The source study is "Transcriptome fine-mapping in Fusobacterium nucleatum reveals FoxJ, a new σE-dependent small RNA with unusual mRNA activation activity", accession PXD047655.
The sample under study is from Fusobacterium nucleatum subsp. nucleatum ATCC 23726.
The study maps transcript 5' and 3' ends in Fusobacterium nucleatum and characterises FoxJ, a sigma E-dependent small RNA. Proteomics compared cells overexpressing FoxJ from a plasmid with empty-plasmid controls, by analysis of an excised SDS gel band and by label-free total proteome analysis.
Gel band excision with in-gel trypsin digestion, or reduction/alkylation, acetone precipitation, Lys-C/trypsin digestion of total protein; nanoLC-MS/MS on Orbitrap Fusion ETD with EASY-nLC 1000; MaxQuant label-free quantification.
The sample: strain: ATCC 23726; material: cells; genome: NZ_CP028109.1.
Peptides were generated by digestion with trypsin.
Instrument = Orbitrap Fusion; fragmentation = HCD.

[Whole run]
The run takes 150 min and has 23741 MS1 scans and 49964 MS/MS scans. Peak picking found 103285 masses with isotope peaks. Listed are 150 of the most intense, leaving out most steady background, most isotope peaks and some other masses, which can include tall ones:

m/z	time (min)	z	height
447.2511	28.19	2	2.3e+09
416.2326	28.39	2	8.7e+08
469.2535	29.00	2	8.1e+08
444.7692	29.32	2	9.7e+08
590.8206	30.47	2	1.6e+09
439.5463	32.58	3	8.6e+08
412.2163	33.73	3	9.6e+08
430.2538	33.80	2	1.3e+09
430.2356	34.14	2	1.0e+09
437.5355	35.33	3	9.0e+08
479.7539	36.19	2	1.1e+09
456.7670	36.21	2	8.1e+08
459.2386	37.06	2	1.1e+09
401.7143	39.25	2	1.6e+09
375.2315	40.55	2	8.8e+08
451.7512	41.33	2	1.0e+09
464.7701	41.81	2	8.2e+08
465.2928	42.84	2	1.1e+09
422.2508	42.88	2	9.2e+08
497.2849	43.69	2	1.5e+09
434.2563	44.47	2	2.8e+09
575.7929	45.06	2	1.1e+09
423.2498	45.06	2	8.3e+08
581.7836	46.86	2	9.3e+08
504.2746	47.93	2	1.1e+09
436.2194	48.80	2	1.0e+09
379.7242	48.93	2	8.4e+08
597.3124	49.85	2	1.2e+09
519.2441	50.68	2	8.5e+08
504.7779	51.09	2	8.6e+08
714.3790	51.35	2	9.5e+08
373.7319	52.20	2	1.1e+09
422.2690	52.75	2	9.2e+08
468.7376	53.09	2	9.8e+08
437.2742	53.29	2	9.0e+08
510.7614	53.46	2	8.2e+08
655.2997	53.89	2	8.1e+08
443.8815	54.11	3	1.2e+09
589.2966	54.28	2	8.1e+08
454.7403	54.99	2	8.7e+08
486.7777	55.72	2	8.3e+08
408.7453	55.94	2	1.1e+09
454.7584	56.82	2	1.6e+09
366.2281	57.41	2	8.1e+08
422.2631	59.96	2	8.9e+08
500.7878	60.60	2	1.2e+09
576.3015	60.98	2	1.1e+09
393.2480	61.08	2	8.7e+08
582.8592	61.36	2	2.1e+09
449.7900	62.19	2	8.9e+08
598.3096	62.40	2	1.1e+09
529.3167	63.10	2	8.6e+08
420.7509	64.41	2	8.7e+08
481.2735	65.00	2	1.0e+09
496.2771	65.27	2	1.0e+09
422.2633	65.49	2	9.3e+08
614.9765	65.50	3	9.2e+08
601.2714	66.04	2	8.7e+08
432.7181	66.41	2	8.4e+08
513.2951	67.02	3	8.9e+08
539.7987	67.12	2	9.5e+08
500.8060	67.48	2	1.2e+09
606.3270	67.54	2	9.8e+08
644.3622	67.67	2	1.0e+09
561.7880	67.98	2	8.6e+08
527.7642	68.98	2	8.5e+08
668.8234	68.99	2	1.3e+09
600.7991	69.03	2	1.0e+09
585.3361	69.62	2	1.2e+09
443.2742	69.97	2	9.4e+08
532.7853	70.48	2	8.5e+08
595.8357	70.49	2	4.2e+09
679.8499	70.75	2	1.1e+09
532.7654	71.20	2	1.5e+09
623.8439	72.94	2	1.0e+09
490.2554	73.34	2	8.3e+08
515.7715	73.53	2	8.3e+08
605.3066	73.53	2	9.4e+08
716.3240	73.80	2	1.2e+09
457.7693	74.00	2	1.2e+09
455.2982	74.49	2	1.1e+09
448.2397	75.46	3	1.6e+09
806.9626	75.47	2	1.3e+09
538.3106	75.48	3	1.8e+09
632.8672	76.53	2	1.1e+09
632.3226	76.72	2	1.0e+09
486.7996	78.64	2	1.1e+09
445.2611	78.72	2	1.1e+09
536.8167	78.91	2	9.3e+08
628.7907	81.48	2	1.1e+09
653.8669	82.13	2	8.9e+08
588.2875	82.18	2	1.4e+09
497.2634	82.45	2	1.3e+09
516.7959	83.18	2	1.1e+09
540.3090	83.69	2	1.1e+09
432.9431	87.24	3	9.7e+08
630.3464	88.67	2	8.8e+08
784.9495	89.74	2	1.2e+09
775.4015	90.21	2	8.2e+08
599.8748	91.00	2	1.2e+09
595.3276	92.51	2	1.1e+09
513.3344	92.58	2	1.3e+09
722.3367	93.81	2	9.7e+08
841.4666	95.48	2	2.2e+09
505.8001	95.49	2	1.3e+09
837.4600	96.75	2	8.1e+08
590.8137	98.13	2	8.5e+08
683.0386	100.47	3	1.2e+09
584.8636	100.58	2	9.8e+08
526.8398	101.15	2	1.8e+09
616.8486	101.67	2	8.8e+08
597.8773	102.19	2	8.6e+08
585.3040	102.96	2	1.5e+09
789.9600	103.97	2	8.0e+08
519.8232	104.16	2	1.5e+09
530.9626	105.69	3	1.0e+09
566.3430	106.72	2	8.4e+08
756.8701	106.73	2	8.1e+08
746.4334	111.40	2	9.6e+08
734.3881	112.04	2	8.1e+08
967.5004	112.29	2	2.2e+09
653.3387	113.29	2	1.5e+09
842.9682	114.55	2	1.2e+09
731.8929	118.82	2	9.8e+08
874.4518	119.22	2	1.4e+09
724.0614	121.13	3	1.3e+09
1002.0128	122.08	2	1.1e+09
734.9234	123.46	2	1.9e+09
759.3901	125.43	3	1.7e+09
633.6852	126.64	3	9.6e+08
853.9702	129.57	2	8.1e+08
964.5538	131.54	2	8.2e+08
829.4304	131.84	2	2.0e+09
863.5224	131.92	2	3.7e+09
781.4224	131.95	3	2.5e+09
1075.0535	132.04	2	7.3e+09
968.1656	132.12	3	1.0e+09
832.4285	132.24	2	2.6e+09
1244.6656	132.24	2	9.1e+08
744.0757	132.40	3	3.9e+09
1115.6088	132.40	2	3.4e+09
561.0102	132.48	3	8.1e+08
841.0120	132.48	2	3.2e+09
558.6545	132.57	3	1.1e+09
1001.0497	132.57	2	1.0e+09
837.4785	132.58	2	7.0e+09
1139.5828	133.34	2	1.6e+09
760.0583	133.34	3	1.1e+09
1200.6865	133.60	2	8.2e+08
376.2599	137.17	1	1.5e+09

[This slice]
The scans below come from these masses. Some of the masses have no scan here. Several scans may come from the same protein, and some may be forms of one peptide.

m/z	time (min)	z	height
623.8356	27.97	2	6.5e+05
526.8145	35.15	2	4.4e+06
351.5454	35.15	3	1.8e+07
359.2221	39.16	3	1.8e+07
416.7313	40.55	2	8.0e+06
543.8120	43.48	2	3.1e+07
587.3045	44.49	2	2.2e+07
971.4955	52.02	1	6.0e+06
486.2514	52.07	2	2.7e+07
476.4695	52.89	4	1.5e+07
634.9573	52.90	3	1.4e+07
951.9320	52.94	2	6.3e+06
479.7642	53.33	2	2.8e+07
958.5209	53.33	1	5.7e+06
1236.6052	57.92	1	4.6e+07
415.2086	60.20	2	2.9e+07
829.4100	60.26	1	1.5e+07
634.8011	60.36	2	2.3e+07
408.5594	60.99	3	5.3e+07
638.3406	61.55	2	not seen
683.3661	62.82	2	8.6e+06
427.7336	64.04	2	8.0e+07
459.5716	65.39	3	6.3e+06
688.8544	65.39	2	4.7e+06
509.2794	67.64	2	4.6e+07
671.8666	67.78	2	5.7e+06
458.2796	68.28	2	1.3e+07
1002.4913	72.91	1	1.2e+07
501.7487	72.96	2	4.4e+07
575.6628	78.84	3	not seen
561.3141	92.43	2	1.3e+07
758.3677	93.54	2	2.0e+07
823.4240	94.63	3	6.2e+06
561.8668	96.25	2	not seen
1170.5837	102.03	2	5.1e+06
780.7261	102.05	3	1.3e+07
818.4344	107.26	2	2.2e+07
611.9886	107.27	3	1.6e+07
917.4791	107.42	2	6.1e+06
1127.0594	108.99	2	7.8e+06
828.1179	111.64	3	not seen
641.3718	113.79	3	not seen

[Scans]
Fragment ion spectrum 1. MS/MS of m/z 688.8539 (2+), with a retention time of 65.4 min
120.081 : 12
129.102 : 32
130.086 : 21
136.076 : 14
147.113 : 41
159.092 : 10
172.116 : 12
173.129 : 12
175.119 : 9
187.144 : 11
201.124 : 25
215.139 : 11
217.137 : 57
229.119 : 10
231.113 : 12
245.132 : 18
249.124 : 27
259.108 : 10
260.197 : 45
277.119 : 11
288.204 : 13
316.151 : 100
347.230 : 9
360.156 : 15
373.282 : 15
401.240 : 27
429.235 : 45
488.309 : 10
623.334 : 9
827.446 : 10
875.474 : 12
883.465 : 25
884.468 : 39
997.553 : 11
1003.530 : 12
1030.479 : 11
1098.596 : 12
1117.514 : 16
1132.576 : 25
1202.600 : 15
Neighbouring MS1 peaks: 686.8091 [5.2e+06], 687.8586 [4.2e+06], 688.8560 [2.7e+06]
Possible sequences:
1. MLEQGRWESLK	99%
From: Ribosome biogenesis GTPase A (ylqF, D5RD51)
Peak assignments: 147.113 -> y1+ | 260.197 -> y2+ | 347.230 -> y3+ | 875.474 -> y7+ | 1003.530 -> y8+ | 1132.576 -> y9+ | 623.334 -> y10++ | 245.132 -> b2+ | 1030.479 -> b8+ | 1117.514 -> b9+ | 129.102 -> y1-H2O+ | 130.086 -> y1-NH3+ | 429.235 -> y7-H2O++ | 217.137 -> a2+ | 159.092 -> Imm-W

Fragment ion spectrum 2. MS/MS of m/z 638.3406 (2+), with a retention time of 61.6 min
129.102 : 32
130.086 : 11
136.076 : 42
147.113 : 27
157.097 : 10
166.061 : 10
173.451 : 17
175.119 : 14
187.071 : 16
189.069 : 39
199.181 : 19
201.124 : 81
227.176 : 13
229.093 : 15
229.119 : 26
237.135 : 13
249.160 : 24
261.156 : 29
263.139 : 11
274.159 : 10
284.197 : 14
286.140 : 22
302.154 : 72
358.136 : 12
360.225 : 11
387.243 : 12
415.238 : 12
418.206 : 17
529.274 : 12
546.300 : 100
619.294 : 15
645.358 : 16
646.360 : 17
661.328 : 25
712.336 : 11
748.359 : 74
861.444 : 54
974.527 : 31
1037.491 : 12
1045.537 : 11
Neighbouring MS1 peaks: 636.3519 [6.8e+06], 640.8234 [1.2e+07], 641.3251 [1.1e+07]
Possible sequences:
1. MGILLSN(deam)NREK	99%
From: Cupin domain protein (HMPREF0397_1785, D5RF00)
Peak assignments: 147.113 -> y1+ | 546.300 -> y4+ | 661.328 -> y5+ | 748.359 -> y6+ | 861.444 -> y7+ | 974.527 -> y8+ | 189.069 -> b2+ | 302.154 -> b3+ | 415.238 -> b4+ | 129.102 -> y1-H2O+ | 130.086 -> y1-NH3+ | 529.274 -> y4-NH3+ | 274.159 -> a3+ | 387.243 -> a4+ | 199.181 -> int(IL-CO) | 201.124 -> int(LS) | 227.176 -> int(IL) | 284.197 -> int(GIL)

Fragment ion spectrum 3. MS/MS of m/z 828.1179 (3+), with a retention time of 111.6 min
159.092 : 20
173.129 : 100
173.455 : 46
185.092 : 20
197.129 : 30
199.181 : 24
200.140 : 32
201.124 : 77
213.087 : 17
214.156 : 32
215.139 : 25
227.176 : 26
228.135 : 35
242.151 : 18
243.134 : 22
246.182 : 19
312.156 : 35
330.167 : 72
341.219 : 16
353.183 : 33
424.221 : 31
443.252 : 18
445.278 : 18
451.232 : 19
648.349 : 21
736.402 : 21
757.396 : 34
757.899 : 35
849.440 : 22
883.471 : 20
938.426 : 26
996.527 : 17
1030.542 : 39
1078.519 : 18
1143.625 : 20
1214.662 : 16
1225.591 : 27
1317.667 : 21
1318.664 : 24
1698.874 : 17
Possible sequences:
1. TVELLNIPSPVGYTHNAIEWVK at M+2	45%
2. TVELINIPSPVGYTHNAIEWVK at M+2	45%
These differ only by I and L, which have the same mass.
From: M42 glutamyl aminopeptidase (yhfE, D5RA41)
Peak assignments, taking the likeliest candidate: 246.182 -> y2+ | 996.527 -> y8+ | 1317.667 -> y11+ | 757.396 -> y13++ | 849.440 -> y15++ | 201.124 -> b2+ | 330.167 -> b3+ | 443.252 -> b4+ | 312.156 -> b3-H2O+ | 173.129 -> a2+ | 341.219 -> int(LLN) | 159.092 -> Imm-W | 757.899 -> y13++ M+1 | 1318.664 -> y11+ M+1

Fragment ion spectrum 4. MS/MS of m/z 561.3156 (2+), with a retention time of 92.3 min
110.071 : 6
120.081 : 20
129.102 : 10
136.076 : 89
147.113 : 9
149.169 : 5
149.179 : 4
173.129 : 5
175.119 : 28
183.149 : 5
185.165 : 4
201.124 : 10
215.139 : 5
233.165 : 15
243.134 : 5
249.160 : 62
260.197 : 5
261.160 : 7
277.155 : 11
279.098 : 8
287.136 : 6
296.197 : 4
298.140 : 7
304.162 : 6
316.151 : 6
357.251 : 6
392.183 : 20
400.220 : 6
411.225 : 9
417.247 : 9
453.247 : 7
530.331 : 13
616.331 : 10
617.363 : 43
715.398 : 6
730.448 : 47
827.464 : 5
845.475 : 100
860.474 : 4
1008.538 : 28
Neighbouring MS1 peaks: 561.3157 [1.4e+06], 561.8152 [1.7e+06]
Possible sequences:
1. LYDLSLIER	70%
2. IYDLSLIER	30%
These differ only by I and L, which have the same mass.
From: Oxidoreductase NAD-binding domain protein (HMPREF0397_1719, D5RET4)
Peak assignments, taking the likeliest candidate: 175.119 -> y1+ | 304.162 -> y2+ | 417.247 -> y3+ | 530.331 -> y4+ | 617.363 -> y5+ | 730.448 -> y6+ | 845.475 -> y7+ | 1008.538 -> y8+ | 277.155 -> b2+ | 392.183 -> b3+ | 287.136 -> y2-NH3+ | 400.220 -> y3-NH3+ | 827.464 -> y7-H2O+ | 249.160 -> a2+ | 173.129 -> int(LS-CO) | 201.124 -> int(LS) | 215.139 -> int(IE-CO) | 243.134 -> int(IE) | 279.098 -> int(YD) | 298.140 -> int(DLS-H2O) | 316.151 -> int(DLS) | 136.076 -> Imm-Y

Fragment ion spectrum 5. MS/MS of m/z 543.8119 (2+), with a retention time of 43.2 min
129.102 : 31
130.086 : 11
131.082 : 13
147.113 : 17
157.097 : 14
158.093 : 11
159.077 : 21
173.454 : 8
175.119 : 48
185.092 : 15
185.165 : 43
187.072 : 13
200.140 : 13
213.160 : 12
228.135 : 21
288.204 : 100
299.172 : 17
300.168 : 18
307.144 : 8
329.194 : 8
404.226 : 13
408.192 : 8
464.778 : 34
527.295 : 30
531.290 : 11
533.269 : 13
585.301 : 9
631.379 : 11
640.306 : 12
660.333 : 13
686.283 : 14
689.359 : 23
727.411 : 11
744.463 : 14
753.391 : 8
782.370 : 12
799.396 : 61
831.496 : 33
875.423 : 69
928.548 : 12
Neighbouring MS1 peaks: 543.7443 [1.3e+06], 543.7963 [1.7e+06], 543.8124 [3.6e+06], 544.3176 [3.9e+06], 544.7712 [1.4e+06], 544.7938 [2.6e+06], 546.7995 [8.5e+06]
Possible sequences:
1. ASPSIENLKK	99%
From: Cupin domain protein (HMPREF0397_1785, D5RF00)
Peak assignments: 147.113 -> y1+ | 631.379 -> y5+ | 744.463 -> y6+ | 831.496 -> y7+ | 928.548 -> y8+ | 464.778 -> y8++ | 159.077 -> b2+ | 129.102 -> y1-H2O+ | 130.086 -> y1-NH3+ | 131.082 -> a2+ | 228.135 -> a3+

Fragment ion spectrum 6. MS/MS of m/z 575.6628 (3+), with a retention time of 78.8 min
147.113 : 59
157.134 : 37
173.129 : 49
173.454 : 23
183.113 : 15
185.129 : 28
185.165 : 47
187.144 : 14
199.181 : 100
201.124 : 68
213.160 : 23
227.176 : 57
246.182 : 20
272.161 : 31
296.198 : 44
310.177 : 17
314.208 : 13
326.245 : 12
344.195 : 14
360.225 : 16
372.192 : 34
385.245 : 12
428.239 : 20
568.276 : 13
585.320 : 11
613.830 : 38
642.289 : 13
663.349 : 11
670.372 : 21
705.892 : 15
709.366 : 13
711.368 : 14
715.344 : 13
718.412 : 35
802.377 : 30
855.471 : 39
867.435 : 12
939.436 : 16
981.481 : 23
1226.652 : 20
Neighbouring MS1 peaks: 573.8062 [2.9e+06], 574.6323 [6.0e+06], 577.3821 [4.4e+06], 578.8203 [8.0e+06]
Possible sequences: unknown
Seems to contain ions of: LSLALGGSGIHSATVNVK [z=3] - 147.113 -> y1+ | 201.124 -> b2+ | 246.182 -> y2+ | 314.208 -> b3+ | 360.225 -> y3+ | 385.245 -> b4+ | 718.412 -> y7+ | 855.471 -> y8+ | 1226.652 -> y13+

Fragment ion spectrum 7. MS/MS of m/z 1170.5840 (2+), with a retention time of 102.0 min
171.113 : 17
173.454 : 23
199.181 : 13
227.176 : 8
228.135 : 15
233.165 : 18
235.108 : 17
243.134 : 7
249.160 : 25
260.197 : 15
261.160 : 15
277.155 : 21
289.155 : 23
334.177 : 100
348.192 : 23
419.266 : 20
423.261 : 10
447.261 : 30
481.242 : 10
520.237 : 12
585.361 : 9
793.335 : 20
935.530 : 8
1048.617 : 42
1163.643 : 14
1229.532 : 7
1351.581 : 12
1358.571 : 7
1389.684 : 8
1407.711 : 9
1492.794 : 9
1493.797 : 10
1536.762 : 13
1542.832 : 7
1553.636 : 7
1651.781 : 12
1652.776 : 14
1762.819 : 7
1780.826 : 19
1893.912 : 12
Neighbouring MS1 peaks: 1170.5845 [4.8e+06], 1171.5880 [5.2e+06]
Possible sequences:
1. VAYLIEDEEDDIRNIEYIK	99%
From: Cupin domain protein (HMPREF0397_1785, D5RF00)
Peak assignments: 260.197 -> y2+ | 423.261 -> y3+ | 935.530 -> y7+ | 1048.617 -> y8+ | 1163.643 -> y9+ | 1407.711 -> y11+ | 1536.762 -> y12+ | 1651.781 -> y13+ | 1780.826 -> y14+ | 1893.912 -> y15+ | 171.113 -> b2+ | 334.177 -> b3+ | 447.261 -> b4+ | 1762.819 -> y14-H2O+ | 419.266 -> a4+ | 199.181 -> int(LI-CO) | 227.176 -> int(LI) | 228.135 -> int(NI) | 235.108 -> int(AY) | 243.134 -> int(IE) | 249.160 -> int(YL-CO) | 277.155 -> int(YL) | 348.192 -> int(AYL) | 520.237 -> int(NIEY) | 1652.776 -> y13+ M+1

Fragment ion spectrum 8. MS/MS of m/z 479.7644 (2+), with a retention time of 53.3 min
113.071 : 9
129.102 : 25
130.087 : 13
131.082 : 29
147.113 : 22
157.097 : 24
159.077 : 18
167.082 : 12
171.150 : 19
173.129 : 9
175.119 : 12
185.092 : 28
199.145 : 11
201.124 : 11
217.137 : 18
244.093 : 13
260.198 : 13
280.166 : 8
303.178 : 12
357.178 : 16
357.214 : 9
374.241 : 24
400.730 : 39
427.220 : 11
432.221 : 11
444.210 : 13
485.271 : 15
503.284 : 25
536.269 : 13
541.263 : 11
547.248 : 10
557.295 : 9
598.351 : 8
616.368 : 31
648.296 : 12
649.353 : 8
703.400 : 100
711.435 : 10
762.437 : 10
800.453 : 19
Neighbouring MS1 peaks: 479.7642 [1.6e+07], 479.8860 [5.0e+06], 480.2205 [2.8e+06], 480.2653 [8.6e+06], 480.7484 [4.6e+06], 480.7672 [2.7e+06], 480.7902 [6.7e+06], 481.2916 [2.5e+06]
Relative to scan 5, the neutral mass is about 128.10 Da lighter. The peaks in common include that scan's b2+ and y1+. Moved by the same mass, divided by the ion's charge: scan 5's y5+ to 503.284 (y4+ here), y6+ to 616.368 (y5+ here), y7+ to 703.400 (y6+ here), y8+ to 800.453 (y7+ here), y8++ to 400.730 (y7++ here).
Possible sequences:
1. ASPSIENLK	99%
From: Cupin domain protein (HMPREF0397_1785, D5RF00)
Peak assignments: 147.113 -> y1+ | 260.198 -> y2+ | 374.241 -> y3+ | 503.284 -> y4+ | 616.368 -> y5+ | 703.400 -> y6+ | 800.453 -> y7+ | 400.730 -> y7++ | 159.077 -> b2+ | 129.102 -> y1-H2O+ | 130.087 -> y1-NH3+ | 357.214 -> y3-NH3+ | 485.271 -> y4-H2O+ | 598.351 -> y5-H2O+ | 131.082 -> a2+ | 157.097 -> int(SP-CO) | 167.082 -> int(SP-H2O) | 173.129 -> int(SI-CO) | 185.092 -> int(SP) | 201.124 -> int(SI) | 244.093 -> int(EN) | 357.178 -> int(IEN) | 427.220 -> int(PSIE) | 444.210 -> int(SIEN) | 541.263 -> int(PSIEN)

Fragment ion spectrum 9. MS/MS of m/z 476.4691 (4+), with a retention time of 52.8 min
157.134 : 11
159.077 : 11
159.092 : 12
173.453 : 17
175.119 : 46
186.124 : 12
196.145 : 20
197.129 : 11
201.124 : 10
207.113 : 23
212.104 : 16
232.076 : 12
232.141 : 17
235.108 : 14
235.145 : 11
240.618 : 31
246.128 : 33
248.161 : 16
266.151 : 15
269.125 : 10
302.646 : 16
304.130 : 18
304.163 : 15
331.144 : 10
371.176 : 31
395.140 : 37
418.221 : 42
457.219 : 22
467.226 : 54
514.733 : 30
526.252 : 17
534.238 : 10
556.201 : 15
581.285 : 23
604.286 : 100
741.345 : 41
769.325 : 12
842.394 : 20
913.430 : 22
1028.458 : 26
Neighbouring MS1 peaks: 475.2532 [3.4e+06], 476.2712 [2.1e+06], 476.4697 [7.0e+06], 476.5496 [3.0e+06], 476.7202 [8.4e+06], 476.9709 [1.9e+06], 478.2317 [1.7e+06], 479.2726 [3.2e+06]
Possible sequences:
1. YAC(cam)IGPNVDATHHYER	99%
From: M42 glutamyl aminopeptidase (yhfE, D5RA41)
Peak assignments: 175.119 -> y1+ | 304.163 -> y2+ | 467.226 -> y3+ | 604.286 -> y4+ | 302.646 -> y4++ | 741.345 -> y5+ | 371.176 -> y5++ | 842.394 -> y6+ | 913.430 -> y7+ | 457.219 -> y7++ | 1028.458 -> y8+ | 514.733 -> y8++ | 235.108 -> b2+ | 395.140 -> b3+ | 207.113 -> a2+ | 212.104 -> int(PN) | 232.076 -> int(AC(cam)) | 269.125 -> int(GPN) | 331.144 -> int(C(cam)IG)

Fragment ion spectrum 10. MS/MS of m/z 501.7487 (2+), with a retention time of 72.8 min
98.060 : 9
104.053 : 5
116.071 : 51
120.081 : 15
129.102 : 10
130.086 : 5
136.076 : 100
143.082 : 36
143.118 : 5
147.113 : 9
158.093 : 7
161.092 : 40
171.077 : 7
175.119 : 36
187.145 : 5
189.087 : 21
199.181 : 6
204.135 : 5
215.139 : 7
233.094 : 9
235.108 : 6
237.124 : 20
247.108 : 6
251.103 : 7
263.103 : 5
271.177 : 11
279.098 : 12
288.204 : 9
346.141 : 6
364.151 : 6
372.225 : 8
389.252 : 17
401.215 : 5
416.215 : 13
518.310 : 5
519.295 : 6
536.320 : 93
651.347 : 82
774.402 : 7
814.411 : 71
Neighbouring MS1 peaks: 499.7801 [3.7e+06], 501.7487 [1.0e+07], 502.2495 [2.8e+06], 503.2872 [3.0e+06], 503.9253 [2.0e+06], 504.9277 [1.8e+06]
Possible sequences:
1. STYDFTLR	99%
From: M42 glutamyl aminopeptidase (yhfE, D5RA41)
Peak assignments: 175.119 -> y1+ | 288.204 -> y2+ | 389.252 -> y3+ | 536.320 -> y4+ | 651.347 -> y5+ | 814.411 -> y6+ | 189.087 -> b2+ | 158.093 -> y1-NH3+ | 271.177 -> y2-NH3+ | 372.225 -> y3-NH3+ | 518.310 -> y4-H2O+ | 519.295 -> y4-NH3+ | 171.077 -> b2-H2O+ | 161.092 -> a2+ | 187.145 -> int(TL-CO) | 215.139 -> int(TL) | 235.108 -> int(DF-CO) | 251.103 -> int(YD-CO) | 263.103 -> int(DF) | 279.098 -> int(YD) | 346.141 -> int(DFT-H2O) | 364.151 -> int(DFT) | 120.081 -> Imm-F | 136.076 -> Imm-Y

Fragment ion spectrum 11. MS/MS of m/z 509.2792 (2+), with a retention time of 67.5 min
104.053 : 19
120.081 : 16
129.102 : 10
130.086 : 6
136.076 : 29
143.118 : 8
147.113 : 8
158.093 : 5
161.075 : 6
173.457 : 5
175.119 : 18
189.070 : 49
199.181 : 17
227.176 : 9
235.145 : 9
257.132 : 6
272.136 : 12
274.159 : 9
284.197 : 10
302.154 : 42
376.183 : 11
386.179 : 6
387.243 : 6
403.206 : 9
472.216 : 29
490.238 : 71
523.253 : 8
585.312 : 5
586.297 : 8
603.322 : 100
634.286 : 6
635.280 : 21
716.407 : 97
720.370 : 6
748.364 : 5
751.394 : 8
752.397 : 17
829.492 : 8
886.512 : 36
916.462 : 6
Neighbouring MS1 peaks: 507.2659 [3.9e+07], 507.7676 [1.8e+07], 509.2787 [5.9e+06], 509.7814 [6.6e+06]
Relative to scan 2, this peptide measures about 258.12 Da lighter. Recurring here: that scan's b2+ and b3+. Moved by the same mass: scan 2's y5+ to 403.206 (y3+ here), y6+ to 490.238 (y4+ here), y7+ to 603.322 (y5+ here), y8+ to 716.407 (y6+ here).
Possible sequences:
1. MGILLSNNR	99%
From: Cupin domain protein (HMPREF0397_1785, D5RF00)
Peak assignments: 175.119 -> y1+ | 403.206 -> y3+ | 490.238 -> y4+ | 603.322 -> y5+ | 716.407 -> y6+ | 829.492 -> y7+ | 886.512 -> y8+ | 189.070 -> b2+ | 302.154 -> b3+ | 158.093 -> y1-NH3+ | 272.136 -> y2-NH3+ | 386.179 -> y3-NH3+ | 585.312 -> y5-H2O+ | 586.297 -> y5-NH3+ | 161.075 -> a2+ | 274.159 -> a3+ | 199.181 -> int(IL-CO) | 227.176 -> int(IL) | 284.197 -> int(GIL) | 104.053 -> Imm-M
Further peaks fit a co-eluting peptide: AREDYLEQFGGDK [z=3] - 147.113 -> y1+ | 376.183 -> y4+ | 472.216 -> b4+ | 523.253 -> y5+ | 635.280 -> b5+ | 748.364 -> b6+

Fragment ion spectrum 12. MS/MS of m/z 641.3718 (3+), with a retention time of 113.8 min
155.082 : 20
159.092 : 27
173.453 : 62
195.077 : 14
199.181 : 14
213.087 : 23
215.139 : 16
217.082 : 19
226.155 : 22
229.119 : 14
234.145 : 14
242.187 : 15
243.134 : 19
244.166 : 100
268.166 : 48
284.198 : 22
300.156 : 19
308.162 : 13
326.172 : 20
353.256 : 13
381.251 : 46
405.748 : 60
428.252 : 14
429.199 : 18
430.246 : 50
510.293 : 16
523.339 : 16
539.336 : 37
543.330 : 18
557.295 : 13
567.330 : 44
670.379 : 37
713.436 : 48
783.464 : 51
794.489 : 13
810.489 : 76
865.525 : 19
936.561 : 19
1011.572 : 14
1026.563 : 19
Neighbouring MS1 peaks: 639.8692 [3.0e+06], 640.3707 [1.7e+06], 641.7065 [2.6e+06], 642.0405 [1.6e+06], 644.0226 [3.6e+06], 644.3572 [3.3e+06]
Possible sequences:
1. IKEGIELLDTPGILWPK	99%
From: Ribosome biogenesis GTPase A (ylqF, D5RD51)
Peak assignments: 244.166 -> y2+ | 430.246 -> y3+ | 543.330 -> y4+ | 713.436 -> y6+ | 810.489 -> y7+ | 405.748 -> y7++ | 1026.563 -> y9+ | 242.187 -> b2+ | 428.252 -> b4+ | 670.379 -> b6+ | 783.464 -> b7+ | 1011.572 -> b9+ | 226.155 -> y2-H2O+ | 155.082 -> int(PG) | 215.139 -> int(IE-CO) | 217.082 -> int(DT) | 229.119 -> int(LD) | 243.134 -> int(IE) | 268.166 -> int(PGI) | 284.198 -> int(GIL) | 300.156 -> int(EGI) | 381.251 -> int(PGIL) | 429.199 -> int(EGIE) | 567.330 -> int(PGILW) | 159.092 -> Imm-W

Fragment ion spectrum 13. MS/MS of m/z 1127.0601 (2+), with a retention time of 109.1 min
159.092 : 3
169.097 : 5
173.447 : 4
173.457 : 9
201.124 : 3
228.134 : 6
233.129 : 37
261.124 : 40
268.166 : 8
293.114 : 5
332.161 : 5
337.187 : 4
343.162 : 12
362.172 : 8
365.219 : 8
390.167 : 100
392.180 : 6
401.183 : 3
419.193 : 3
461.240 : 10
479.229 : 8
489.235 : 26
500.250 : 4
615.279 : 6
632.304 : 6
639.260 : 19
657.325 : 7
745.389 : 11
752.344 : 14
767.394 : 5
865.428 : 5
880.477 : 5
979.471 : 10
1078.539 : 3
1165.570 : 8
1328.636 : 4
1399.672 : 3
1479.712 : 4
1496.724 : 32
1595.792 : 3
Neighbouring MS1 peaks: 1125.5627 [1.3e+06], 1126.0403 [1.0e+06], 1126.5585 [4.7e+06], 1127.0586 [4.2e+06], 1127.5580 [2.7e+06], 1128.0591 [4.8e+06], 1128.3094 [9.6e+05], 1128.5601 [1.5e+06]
Possible sequences:
1. LNDIYNSNYYIIGTSDFIK	60%
From: Oxidoreductase NAD-binding domain protein (HMPREF0397_1719, D5RET4), if the peptide is right
Peak assignments: 767.394 -> y7+ | 880.477 -> y8+ | 228.134 -> b2+ | 343.162 -> b3+

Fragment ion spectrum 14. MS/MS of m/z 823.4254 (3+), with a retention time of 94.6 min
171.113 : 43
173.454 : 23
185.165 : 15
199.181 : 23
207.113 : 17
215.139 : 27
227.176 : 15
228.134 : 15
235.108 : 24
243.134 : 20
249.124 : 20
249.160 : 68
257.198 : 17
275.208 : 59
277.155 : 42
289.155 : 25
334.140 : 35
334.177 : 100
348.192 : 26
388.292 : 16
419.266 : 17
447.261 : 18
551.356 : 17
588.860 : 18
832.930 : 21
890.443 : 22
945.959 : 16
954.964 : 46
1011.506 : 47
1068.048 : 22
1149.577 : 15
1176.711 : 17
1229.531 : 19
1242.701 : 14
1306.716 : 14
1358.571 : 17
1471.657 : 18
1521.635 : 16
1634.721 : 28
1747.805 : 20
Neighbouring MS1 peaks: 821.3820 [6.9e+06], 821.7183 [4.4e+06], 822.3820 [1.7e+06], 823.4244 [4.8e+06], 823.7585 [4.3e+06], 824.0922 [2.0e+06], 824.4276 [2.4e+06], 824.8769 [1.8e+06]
Against scan 7, the neutral mass is about 128.10 Da heavier. The peaks in common include that scan's b2+, b3+ and b4+. Moved by the same mass: that scan's y2+ to 388.292 (y3+ here), y3+ to 551.356 (y4+ here), y8+ to 1176.711 (y9+ here).
Possible sequences:
1. VAYLIEDEEDDIRNIEYIKK	99%
From: Cupin domain protein (HMPREF0397_1785, D5RF00)
Peak assignments: 275.208 -> y2+ | 388.292 -> y3+ | 551.356 -> y4+ | 1176.711 -> y9+ | 588.860 -> y9++ | 832.930 -> y13++ | 890.443 -> y14++ | 954.964 -> y15++ | 1011.506 -> y16++ | 1068.048 -> y17++ | 1149.577 -> y18++ | 171.113 -> b2+ | 334.177 -> b3+ | 447.261 -> b4+ | 257.198 -> y2-H2O+ | 945.959 -> y15-H2O++ | 419.266 -> a4+ | 199.181 -> int(LI-CO) | 207.113 -> int(AY-CO) | 215.139 -> int(IE-CO) | 227.176 -> int(LI) | 228.134 -> int(NI) | 235.108 -> int(AY) | 243.134 -> int(IE) | 249.160 -> int(YL-CO) | 277.155 -> int(YL) | 348.192 -> int(AYL)

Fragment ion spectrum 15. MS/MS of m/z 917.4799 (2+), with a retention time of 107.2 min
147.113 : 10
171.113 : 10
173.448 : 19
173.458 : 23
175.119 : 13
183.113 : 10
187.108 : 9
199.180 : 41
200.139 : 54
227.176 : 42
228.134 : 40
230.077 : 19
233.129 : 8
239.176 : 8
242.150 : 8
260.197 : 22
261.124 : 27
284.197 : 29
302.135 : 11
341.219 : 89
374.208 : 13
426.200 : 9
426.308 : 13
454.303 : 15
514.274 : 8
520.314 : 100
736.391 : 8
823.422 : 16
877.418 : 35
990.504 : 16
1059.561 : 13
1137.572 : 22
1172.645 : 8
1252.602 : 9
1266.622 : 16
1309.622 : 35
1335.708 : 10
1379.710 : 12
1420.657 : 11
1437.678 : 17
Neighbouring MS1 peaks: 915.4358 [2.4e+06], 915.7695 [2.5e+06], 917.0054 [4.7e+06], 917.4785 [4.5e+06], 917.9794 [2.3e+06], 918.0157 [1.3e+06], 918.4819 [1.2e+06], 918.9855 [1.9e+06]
Possible sequences:
1. LGILQGDFISFETHTR	99%
From: M42 glutamyl aminopeptidase (yhfE, D5RA41)
Peak assignments: 175.119 -> y1+ | 514.274 -> y4+ | 877.418 -> y7+ | 990.504 -> y8+ | 1137.572 -> y9+ | 1252.602 -> y10+ | 1309.622 -> y11+ | 1437.678 -> y12+ | 171.113 -> b2+ | 284.197 -> b3+ | 1420.657 -> y12-NH3+ | 823.422 -> y14-H2O++
Further peaks fit a co-eluting peptide: ILNIIDNTLSTDPYIK [z=2] - 147.113 -> y1+ | 227.176 -> b2+ | 260.197 -> y2+ | 341.219 -> b3+ | 454.303 -> b4+ | 520.314 -> y4+ | 736.391 -> y6+ | 1266.622 -> y11+ | 1379.710 -> y12+

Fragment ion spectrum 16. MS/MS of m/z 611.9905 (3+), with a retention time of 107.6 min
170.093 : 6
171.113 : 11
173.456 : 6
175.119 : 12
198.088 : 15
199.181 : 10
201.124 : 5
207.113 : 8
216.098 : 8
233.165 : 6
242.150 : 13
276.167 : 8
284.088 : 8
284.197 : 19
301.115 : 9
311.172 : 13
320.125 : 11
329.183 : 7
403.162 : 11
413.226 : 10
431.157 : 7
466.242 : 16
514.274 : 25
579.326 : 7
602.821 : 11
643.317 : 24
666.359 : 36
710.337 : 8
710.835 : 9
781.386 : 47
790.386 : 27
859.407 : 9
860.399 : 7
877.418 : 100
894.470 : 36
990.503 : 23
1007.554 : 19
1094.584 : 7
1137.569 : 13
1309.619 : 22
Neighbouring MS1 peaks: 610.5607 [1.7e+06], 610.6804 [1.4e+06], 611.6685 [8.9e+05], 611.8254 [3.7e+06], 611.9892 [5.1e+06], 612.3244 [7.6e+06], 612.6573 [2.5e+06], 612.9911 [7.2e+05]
The same neutral mass as scan 15, in a different charge state and at about the same time. Recurring here: scan 15's b2+, b3+, y1+, y4+, y7+, y8+, y9+ and y11+.
Possible sequences:
1. LGILQGDFISFETHTR	99%
From: M42 glutamyl aminopeptidase (yhfE, D5RA41)
Peak assignments: 175.119 -> y1+ | 276.167 -> y2+ | 413.226 -> y3+ | 514.274 -> y4+ | 643.317 -> y5+ | 790.386 -> y6+ | 877.418 -> y7+ | 990.503 -> y8+ | 1137.569 -> y9+ | 1309.619 -> y11+ | 171.113 -> b2+ | 284.197 -> b3+ | 859.407 -> y7-H2O+ | 860.399 -> y7-NH3+ | 710.337 -> y12-H2O++ | 710.835 -> y12-NH3++ | 201.124 -> int(IS) | 242.150 -> int(LQ) | 301.115 -> int(QGD) | 320.125 -> int(GDF)

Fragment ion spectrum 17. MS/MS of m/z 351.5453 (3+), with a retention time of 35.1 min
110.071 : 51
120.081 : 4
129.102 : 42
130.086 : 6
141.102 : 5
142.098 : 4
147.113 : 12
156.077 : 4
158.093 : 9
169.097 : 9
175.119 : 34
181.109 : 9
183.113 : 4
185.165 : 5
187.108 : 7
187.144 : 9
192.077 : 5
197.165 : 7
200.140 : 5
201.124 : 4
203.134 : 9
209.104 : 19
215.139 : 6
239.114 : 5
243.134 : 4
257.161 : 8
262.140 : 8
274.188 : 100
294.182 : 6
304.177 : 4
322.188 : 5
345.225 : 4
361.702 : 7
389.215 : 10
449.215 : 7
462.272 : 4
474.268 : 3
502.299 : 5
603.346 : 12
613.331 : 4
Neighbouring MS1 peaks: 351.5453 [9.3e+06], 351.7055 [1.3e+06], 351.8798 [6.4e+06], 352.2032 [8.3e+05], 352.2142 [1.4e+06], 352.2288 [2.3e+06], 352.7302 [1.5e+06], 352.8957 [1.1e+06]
Possible sequences:
1. KIAHTLDVR	99%
From: Cupin domain protein (HMPREF0397_1785, D5RF00)
Peak assignments: 175.119 -> y1+ | 274.188 -> y2+ | 389.215 -> y3+ | 502.299 -> y4+ | 603.346 -> y5+ | 158.093 -> y1-NH3+ | 257.161 -> y2-NH3+ | 361.702 -> y6-H2O++ | 181.109 -> int(AH-CO) | 187.144 -> int(TL-CO) | 209.104 -> int(AH) | 215.139 -> int(TL) | 239.114 -> int(HT) | 322.188 -> int(IAH) | 110.071 -> Imm-H

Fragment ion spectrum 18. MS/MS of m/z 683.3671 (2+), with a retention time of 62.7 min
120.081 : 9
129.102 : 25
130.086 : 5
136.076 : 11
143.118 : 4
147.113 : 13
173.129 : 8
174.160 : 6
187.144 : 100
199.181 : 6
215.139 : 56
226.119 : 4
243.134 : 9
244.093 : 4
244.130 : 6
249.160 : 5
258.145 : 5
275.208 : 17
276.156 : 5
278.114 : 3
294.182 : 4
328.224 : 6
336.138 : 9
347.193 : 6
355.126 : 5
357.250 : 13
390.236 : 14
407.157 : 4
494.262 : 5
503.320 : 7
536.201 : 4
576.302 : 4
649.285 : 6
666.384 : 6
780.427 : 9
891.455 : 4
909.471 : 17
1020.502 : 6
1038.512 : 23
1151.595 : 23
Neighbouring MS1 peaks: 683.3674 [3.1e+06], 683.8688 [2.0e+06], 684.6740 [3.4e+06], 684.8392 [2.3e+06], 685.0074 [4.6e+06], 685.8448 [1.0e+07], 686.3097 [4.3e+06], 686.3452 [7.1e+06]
Possible sequences:
1. TLLEENYIDKK	99%
From: Oxidoreductase NAD-binding domain protein (HMPREF0397_1719, D5RET4)
Peak assignments: 147.113 -> y1+ | 275.208 -> y2+ | 390.236 -> y3+ | 503.320 -> y4+ | 666.384 -> y5+ | 780.427 -> y6+ | 909.471 -> y7+ | 1038.512 -> y8+ | 1151.595 -> y9+ | 576.302 -> y9++ | 215.139 -> b2+ | 328.224 -> b3+ | 129.102 -> y1-H2O+ | 130.086 -> y1-NH3+ | 891.455 -> y7-H2O+ | 1020.502 -> y8-H2O+ | 187.144 -> a2+ | 243.134 -> int(LE) | 244.093 -> int(EN) | 244.130 -> int(DK) | 278.114 -> int(NY) | 407.157 -> int(ENY) | 536.201 -> int(EENY) | 136.076 -> Imm-Y

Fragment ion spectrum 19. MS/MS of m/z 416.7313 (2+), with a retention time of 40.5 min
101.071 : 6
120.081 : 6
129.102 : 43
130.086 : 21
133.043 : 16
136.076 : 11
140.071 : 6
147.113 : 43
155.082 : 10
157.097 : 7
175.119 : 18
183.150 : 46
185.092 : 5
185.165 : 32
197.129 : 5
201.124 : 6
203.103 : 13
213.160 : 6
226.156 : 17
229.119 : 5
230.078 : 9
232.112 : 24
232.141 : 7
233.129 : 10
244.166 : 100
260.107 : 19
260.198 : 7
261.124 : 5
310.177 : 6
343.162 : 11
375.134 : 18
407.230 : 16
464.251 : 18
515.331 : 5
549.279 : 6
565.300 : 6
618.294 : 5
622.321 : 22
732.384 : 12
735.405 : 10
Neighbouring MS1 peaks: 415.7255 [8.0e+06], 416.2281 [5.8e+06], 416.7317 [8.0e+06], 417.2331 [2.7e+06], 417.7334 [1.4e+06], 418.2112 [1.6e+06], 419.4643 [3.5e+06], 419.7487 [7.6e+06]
Possible sequences:
1. TNKDIGGK	45%
2. VGC(cam)QLVR at M+1	20%
The fragments do not clearly separate these candidates.
From: Uncharacterized protein (DNF10_05465, A0A323TVF1), if the peptide is right
Peak assignments, taking the likeliest candidate: 147.113 -> y1+ | 129.102 -> y1-H2O+ | 130.086 -> y1-NH3+

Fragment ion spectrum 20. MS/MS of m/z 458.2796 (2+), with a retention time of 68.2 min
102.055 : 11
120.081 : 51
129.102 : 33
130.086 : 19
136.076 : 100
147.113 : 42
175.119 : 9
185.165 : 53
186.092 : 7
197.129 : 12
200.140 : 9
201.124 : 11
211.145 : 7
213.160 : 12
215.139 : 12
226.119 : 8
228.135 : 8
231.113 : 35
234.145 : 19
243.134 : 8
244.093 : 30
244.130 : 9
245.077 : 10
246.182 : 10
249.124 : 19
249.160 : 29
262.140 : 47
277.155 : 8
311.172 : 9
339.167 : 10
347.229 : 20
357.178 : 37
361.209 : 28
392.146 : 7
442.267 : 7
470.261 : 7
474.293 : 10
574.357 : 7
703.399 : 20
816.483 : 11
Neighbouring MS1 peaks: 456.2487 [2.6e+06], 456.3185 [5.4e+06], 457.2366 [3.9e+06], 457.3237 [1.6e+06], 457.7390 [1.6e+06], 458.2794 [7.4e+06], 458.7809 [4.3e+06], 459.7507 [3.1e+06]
Possible sequences:
1. VLENILSK	99%
From: Ribosome biogenesis GTPase A (ylqF, D5RD51)
Peak assignments: 147.113 -> y1+ | 234.145 -> y2+ | 347.229 -> y3+ | 574.357 -> y5+ | 703.399 -> y6+ | 816.483 -> y7+ | 213.160 -> b2+ | 129.102 -> y1-H2O+ | 130.086 -> y1-NH3+ | 185.165 -> a2+ | 339.167 -> int(LEN-H2O) | 357.178 -> int(LEN) | 470.261 -> int(LENI) | 102.055 -> Imm-E

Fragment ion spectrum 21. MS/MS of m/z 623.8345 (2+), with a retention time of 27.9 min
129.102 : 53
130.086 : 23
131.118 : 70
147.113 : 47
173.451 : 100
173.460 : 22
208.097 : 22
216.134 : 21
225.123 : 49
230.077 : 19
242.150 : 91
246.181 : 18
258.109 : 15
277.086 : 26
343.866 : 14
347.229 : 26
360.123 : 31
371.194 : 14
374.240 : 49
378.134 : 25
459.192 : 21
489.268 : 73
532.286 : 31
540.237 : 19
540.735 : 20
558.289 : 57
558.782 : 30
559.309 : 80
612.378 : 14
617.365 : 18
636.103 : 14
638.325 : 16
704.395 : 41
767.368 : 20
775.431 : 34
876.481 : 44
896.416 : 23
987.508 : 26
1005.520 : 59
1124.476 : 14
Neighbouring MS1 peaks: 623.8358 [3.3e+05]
Possible sequences:
1. LQETASKN(deam)NIK	98%
From: M42 glutamyl aminopeptidase (yhfE, D5RA41)
Peak assignments: 147.113 -> y1+ | 374.240 -> y3+ | 489.268 -> y4+ | 617.365 -> y5+ | 704.395 -> y6+ | 775.431 -> y7+ | 876.481 -> y8+ | 1005.520 -> y9+ | 242.150 -> b2+ | 371.194 -> b3+ | 129.102 -> y1-H2O+ | 130.086 -> y1-NH3+ | 987.508 -> y9-H2O+ | 558.289 -> y10-H2O++ | 558.782 -> y10-NH3++ | 225.123 -> b2-NH3+ | 216.134 -> int(SK) | 230.077 -> int(N(deam)N) | 258.109 -> int(QE)

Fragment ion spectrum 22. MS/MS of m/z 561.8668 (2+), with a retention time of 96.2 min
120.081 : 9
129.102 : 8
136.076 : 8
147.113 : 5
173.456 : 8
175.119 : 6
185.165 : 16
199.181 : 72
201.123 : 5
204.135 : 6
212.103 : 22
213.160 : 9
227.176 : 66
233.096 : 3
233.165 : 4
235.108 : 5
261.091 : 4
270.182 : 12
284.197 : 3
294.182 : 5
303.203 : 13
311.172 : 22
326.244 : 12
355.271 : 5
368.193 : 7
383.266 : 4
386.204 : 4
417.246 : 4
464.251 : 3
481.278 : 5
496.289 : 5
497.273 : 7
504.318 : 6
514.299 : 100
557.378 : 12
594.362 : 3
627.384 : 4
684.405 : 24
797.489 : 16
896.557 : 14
Possible sequences:
1. IIVLGIPNVGK	99%
From: Ribosome biogenesis GTPase A (ylqF, D5RD51)
Peak assignments: 147.113 -> y1+ | 204.135 -> y2+ | 303.203 -> y3+ | 417.246 -> y4+ | 514.299 -> y5+ | 627.384 -> y6+ | 684.405 -> y7+ | 797.489 -> y8+ | 896.557 -> y9+ | 227.176 -> b2+ | 326.244 -> b3+ | 129.102 -> y1-H2O+ | 497.273 -> y5-NH3+ | 199.181 -> a2+ | 185.165 -> int(IV-CO) | 212.103 -> int(PN) | 213.160 -> int(IV) | 270.182 -> int(VLG) | 284.197 -> int(LGI) | 311.172 -> int(PNV) | 368.193 -> int(PNVG) | 383.266 -> int(IVLG)

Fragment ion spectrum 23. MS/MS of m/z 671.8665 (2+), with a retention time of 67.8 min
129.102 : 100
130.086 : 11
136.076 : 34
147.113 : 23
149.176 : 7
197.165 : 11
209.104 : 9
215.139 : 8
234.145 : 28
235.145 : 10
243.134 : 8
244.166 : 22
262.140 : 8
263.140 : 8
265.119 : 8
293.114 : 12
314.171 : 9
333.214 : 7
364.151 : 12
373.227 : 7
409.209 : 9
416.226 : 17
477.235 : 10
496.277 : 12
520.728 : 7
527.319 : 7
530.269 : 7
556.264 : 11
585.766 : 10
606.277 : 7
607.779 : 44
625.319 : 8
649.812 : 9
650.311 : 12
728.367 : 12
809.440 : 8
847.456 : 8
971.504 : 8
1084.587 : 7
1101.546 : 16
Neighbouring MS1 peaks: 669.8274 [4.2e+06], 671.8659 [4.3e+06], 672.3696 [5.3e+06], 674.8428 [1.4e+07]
Possible sequences:
1. KLYEAIEYVSK	99%
From: Ribosome biogenesis GTPase A (ylqF, D5RD51)
Peak assignments: 147.113 -> y1+ | 234.145 -> y2+ | 333.214 -> y3+ | 496.277 -> y4+ | 625.319 -> y5+ | 809.440 -> y7+ | 1101.546 -> y9+ | 847.456 -> b7+ | 129.102 -> y1-H2O+ | 130.086 -> y1-NH3+ | 314.171 -> int(EAI) | 364.151 -> int(YEA) | 477.235 -> int(LYEA) | 136.076 -> Imm-Y

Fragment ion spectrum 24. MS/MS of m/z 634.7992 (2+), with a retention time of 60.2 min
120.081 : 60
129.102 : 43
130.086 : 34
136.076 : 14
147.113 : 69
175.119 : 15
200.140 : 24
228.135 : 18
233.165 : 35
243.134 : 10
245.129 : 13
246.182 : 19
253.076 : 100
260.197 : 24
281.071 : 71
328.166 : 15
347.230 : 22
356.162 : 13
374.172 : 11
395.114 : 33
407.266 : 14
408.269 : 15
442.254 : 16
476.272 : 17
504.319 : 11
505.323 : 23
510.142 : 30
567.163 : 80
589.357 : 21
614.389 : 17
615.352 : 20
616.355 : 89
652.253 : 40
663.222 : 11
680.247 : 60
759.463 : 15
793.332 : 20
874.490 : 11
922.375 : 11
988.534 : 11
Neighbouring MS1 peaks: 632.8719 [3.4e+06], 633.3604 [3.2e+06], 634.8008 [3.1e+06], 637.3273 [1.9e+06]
Possible sequences:
1. C(pyrocam)HNDGIIETVK	75%
From: M42 glutamyl aminopeptidase (yhfE, D5RA41), if the peptide is right
Peak assignments: 147.113 -> y1+ | 246.182 -> y2+ | 347.230 -> y3+ | 476.272 -> y4+ | 589.357 -> y5+ | 759.463 -> y7+ | 874.490 -> y8+ | 988.534 -> y9+ | 281.071 -> b2+ | 395.114 -> b3+ | 510.142 -> b4+ | 567.163 -> b5+ | 680.247 -> b6+ | 793.332 -> b7+ | 922.375 -> b8+ | 129.102 -> y1-H2O+ | 130.086 -> y1-NH3+ | 663.222 -> b6-NH3+ | 253.076 -> a2+ | 652.253 -> a6+ | 243.134 -> int(IE)

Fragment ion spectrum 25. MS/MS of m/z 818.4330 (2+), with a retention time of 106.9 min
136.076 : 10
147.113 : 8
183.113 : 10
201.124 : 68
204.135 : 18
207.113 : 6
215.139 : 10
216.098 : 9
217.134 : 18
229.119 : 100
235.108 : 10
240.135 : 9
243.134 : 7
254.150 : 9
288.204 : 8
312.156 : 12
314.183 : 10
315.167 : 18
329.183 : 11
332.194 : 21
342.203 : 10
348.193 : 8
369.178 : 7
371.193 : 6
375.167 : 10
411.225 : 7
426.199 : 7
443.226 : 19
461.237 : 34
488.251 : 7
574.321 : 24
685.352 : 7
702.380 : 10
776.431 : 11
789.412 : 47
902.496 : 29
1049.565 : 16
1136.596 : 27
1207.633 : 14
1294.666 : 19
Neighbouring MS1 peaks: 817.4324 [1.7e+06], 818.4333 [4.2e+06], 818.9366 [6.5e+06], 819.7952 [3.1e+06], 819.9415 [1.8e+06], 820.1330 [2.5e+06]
Possible sequences:
1. VELSASFLSQIEQGK	99%
From: Cupin domain protein (HMPREF0397_1785, D5RF00)
Peak assignments: 147.113 -> y1+ | 204.135 -> y2+ | 332.194 -> y3+ | 461.237 -> y4+ | 574.321 -> y5+ | 702.380 -> y6+ | 789.412 -> y7+ | 902.496 -> y8+ | 1049.565 -> y9+ | 1136.596 -> y10+ | 1207.633 -> y11+ | 1294.666 -> y12+ | 229.119 -> b2+ | 342.203 -> b3+ | 314.183 -> y3-H2O+ | 315.167 -> y3-NH3+ | 443.226 -> y4-H2O+ | 685.352 -> y6-NH3+ | 411.225 -> b4-H2O+ | 201.124 -> a2+ | 207.113 -> int(SF-CO) | 215.139 -> int(EL-CO) | 216.098 -> int(SQ) | 235.108 -> int(SF) | 243.134 -> int(EL) | 329.183 -> int(LSQ) | 348.193 -> int(SFL) | 371.193 -> int(QIE)

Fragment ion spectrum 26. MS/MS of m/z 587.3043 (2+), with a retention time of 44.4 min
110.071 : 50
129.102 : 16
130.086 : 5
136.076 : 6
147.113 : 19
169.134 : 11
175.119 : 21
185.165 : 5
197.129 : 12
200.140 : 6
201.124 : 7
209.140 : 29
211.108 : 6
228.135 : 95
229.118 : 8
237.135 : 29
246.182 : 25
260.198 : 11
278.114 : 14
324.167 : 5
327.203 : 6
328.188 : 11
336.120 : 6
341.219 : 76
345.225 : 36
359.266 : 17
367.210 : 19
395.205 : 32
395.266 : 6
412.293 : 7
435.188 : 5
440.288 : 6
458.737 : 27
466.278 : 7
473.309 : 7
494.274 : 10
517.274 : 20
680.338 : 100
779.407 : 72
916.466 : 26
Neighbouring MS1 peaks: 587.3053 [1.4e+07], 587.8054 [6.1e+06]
Possible sequences:
1. ASVHVYGDVAR	99%
From: M42 glutamyl aminopeptidase (yhfE, D5RA41)
Peak assignments: 175.119 -> y1+ | 345.225 -> y3+ | 517.274 -> y5+ | 680.338 -> y6+ | 779.407 -> y7+ | 916.466 -> y8+ | 458.737 -> y8++ | 395.205 -> b4+ | 494.274 -> b5+ | 367.210 -> a4+ | 466.278 -> a5+ | 209.140 -> int(VH-CO) | 237.135 -> int(VH) | 324.167 -> int(SVH) | 336.120 -> int(YGD) | 435.188 -> int(VYGD) | 110.071 -> Imm-H | 136.076 -> Imm-Y

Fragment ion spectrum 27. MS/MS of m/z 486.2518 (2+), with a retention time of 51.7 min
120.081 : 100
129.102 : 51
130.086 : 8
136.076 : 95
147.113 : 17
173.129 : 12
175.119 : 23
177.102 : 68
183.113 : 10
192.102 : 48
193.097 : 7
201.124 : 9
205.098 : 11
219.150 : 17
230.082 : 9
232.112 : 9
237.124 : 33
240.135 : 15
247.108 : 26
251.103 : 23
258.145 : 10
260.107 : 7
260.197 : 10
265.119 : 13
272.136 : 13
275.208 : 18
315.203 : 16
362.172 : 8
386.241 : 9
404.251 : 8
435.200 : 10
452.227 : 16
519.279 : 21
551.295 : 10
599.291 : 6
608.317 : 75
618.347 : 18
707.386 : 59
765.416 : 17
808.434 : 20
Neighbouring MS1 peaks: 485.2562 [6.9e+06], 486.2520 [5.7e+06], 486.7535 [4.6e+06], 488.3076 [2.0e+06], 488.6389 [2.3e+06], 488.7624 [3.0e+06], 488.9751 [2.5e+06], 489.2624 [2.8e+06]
Possible sequences:
1. YTVGVYNR	99%
From: M42 glutamyl aminopeptidase (yhfE, D5RA41)
Peak assignments: 175.119 -> y1+ | 452.227 -> y3+ | 551.295 -> y4+ | 608.317 -> y5+ | 707.386 -> y6+ | 808.434 -> y7+ | 265.119 -> b2+ | 272.136 -> y2-NH3+ | 435.200 -> y3-NH3+ | 247.108 -> b2-H2O+ | 237.124 -> a2+ | 173.129 -> int(TV-CO) | 183.113 -> int(TV-H2O) | 201.124 -> int(TV) | 240.135 -> int(TVG-H2O) | 258.145 -> int(TVG) | 136.076 -> Imm-Y
Further peaks fit a co-eluting peptide: GFFVDEKK [z=2] - 147.113 -> y1+ | 205.098 -> b2+ | 275.208 -> y2+ | 404.251 -> y3+ | 519.279 -> y4+ | 618.347 -> y5+ | 765.416 -> y6+

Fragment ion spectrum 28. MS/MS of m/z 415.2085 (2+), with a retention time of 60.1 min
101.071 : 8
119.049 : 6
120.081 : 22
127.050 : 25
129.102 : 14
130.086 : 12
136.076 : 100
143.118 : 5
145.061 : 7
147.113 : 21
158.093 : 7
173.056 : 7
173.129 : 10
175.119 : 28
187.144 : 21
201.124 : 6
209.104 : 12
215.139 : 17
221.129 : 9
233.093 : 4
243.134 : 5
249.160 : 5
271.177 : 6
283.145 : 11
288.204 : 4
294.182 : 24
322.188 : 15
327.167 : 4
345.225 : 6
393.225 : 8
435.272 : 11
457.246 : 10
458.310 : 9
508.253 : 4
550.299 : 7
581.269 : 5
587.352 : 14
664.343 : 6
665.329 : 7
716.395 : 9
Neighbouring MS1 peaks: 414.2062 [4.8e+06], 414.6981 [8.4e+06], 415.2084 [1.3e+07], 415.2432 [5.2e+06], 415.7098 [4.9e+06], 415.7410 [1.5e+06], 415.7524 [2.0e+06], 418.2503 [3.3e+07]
Possible sequences:
1. GDSLYFK	95%
From: Cupin domain protein (HMPREF0397_1785, D5RF00)
Peak assignments: 147.113 -> y1+ | 294.182 -> y2+ | 457.246 -> y3+ | 173.056 -> b2+ | 129.102 -> y1-H2O+ | 130.086 -> y1-NH3+ | 145.061 -> a2+ | 120.081 -> Imm-F | 136.076 -> Imm-Y
Further peaks fit a co-eluting peptide: LEELGIR [z=2] - 175.119 -> y1+ | 243.134 -> b2+ | 288.204 -> y2+ | 345.225 -> y3+ | 458.310 -> y4+ | 587.352 -> y5+ | 716.395 -> y6+

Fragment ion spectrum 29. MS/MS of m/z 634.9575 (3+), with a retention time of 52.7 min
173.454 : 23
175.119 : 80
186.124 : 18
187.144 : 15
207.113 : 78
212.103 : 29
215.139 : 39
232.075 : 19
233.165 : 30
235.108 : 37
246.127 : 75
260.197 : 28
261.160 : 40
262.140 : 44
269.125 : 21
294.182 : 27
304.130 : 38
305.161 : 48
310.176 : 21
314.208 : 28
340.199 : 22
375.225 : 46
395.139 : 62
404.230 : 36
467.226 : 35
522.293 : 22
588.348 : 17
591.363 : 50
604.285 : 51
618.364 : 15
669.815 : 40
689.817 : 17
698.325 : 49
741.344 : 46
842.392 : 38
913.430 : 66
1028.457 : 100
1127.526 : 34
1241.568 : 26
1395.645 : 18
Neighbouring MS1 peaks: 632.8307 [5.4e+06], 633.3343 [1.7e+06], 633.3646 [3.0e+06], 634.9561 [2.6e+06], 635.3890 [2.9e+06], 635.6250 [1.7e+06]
The same neutral mass as scan 9, in a different charge state and at about the same time. Recurring here: that scan's b3+, y1+, y3+, y4+, y5+, y6+, y7+ and y8+.
Possible sequences:
1. YAC(cam)IGPNVDATHHYER	99%
From: M42 glutamyl aminopeptidase (yhfE, D5RA41)
Peak assignments: 175.119 -> y1+ | 467.226 -> y3+ | 604.285 -> y4+ | 741.344 -> y5+ | 842.392 -> y6+ | 913.430 -> y7+ | 1028.457 -> y8+ | 1127.526 -> y9+ | 1241.568 -> y10+ | 669.815 -> y11++ | 1395.645 -> y12+ | 698.325 -> y12++ | 235.108 -> b2+ | 395.139 -> b3+ | 689.817 -> y12-NH3++ | 207.113 -> a2+ | 212.103 -> int(PN) | 232.075 -> int(AC(cam)) | 269.125 -> int(GPN)

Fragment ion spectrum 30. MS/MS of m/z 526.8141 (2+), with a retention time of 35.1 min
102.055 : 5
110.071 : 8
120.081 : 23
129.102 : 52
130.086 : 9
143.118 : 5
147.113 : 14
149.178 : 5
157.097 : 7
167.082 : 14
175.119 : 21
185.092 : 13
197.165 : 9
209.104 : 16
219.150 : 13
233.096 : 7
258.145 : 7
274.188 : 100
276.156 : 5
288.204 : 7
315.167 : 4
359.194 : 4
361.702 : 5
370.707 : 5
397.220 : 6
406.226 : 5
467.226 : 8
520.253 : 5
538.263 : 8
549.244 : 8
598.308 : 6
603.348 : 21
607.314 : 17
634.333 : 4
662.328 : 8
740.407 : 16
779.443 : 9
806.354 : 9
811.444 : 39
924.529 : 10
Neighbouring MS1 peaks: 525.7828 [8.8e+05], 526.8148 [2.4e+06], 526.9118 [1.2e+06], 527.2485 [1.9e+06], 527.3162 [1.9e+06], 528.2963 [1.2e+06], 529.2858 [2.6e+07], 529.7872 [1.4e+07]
The same neutral mass as scan 17, in a different charge state and at about the same time. The peaks in common include scan 17's y1+, y2+ and y5+.
Possible sequences:
1. KIAHTLDVR	99%
From: Cupin domain protein (HMPREF0397_1785, D5RF00)
Peak assignments: 175.119 -> y1+ | 274.188 -> y2+ | 603.348 -> y5+ | 740.407 -> y6+ | 370.707 -> y6++ | 811.444 -> y7+ | 406.226 -> y7++ | 924.529 -> y8+ | 779.443 -> b7+ | 361.702 -> y6-H2O++ | 397.220 -> y7-H2O++ | 209.104 -> int(AH) | 467.226 -> int(HTLD) | 110.071 -> Imm-H

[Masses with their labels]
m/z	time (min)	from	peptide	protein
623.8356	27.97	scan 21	LQETASKN(deam)NIK	yhfE
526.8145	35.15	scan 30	KIAHTLDVR	Cupin domain protein (D5RF00)
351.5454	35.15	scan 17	KIAHTLDVR	Cupin domain protein (D5RF00)
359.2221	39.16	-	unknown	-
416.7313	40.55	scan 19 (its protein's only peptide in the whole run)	TNKDIGGK (only a guess)	Uncharacterized protein (A0A323TVF1), if the peptide is right (rests on one peptide)
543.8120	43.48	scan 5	ASPSIENLKK	Cupin domain protein (D5RF00)
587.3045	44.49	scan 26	ASVHVYGDVAR	yhfE
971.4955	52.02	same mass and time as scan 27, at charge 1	YTVGVYNR	yhfE
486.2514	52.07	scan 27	YTVGVYNR	yhfE
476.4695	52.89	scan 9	YAC(cam)IGPNVDATHHYER	yhfE
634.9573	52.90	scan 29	YAC(cam)IGPNVDATHHYER	yhfE
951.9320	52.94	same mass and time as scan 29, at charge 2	YAC(cam)IGPNVDATHHYER	yhfE
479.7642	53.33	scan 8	ASPSIENLK	Cupin domain protein (D5RF00)
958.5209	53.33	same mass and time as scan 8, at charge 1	ASPSIENLK	Cupin domain protein (D5RF00)
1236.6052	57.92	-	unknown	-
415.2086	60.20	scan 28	GDSLYFK	Cupin domain protein (D5RF00)
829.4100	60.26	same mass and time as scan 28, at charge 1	GDSLYFK	Cupin domain protein (D5RF00)
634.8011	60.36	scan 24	C(pyrocam)HNDGIIETVK (uncertain)	yhfE, if the peptide is right
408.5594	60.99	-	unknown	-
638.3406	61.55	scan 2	MGILLSN(deam)NREK	Cupin domain protein (D5RF00)
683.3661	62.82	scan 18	TLLEENYIDKK	Oxidoreductase NAD-binding domain protein (D5RET4)
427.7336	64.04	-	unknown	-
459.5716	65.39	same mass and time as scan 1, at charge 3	MLEQGRWESLK	ylqF
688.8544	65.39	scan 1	MLEQGRWESLK	ylqF
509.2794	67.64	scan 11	MGILLSNNR	Cupin domain protein (D5RF00)
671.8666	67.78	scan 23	KLYEAIEYVSK	ylqF
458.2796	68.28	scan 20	VLENILSK	ylqF
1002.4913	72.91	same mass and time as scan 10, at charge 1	STYDFTLR	yhfE
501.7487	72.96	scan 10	STYDFTLR	yhfE
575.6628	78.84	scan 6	unknown	-
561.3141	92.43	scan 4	LYDLSLIER (I or L uncertain)	Oxidoreductase NAD-binding domain protein (D5RET4)
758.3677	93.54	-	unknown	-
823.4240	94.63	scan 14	VAYLIEDEEDDIRNIEYIKK	Cupin domain protein (D5RF00)
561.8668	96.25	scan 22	IIVLGIPNVGK	ylqF
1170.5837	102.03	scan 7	VAYLIEDEEDDIRNIEYIK	Cupin domain protein (D5RF00)
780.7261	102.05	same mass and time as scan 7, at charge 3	VAYLIEDEEDDIRNIEYIK	Cupin domain protein (D5RF00)
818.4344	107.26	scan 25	VELSASFLSQIEQGK	Cupin domain protein (D5RF00)
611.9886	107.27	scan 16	LGILQGDFISFETHTR	yhfE
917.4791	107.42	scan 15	LGILQGDFISFETHTR	yhfE
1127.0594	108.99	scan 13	LNDIYNSNYYIIGTSDFIK (uncertain)	Oxidoreductase NAD-binding domain protein (D5RET4), if the peptide is right
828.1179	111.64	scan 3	TVELLNIPSPVGYTHNAIEWVK at M+2 (I or L uncertain)	yhfE
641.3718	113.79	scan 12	IKEGIELLDTPGILWPK	ylqF

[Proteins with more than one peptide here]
- Scans 1, 12, 20, 22 and 23: 5 peptides of Ribosome biogenesis GTPase A (ylqF, D5RD51). These scans cover residues 100-110, 128-138, 168-184, 218-228 and 242-249 of its 289 residues.
- Scans 2, 5, 7, 8, 11, 14, 17, 25, 28 and 30: 9 peptides of Cupin domain protein (HMPREF0397_1785, D5RF00). These scans cover residues 25-77, 92-102 and 152-158 of its 184 residues.
- Scans 3, 9, 10, 15, 16, 21, 26, 27 and 29: 7 peptides of M42 glutamyl aminopeptidase (yhfE, D5RA41). These scans cover residues 12-33, 124-134, 160-175, 267-274, 277-295 and 312-327 of its 344 residues. Scan 24 may belong here too.
- Scans 4 and 18: 2 peptides of Oxidoreductase NAD-binding domain protein (HMPREF0397_1719, D5RET4). These scans cover residues 12-20 and 213-223 of its 231 residues. Scan 13 may belong here too.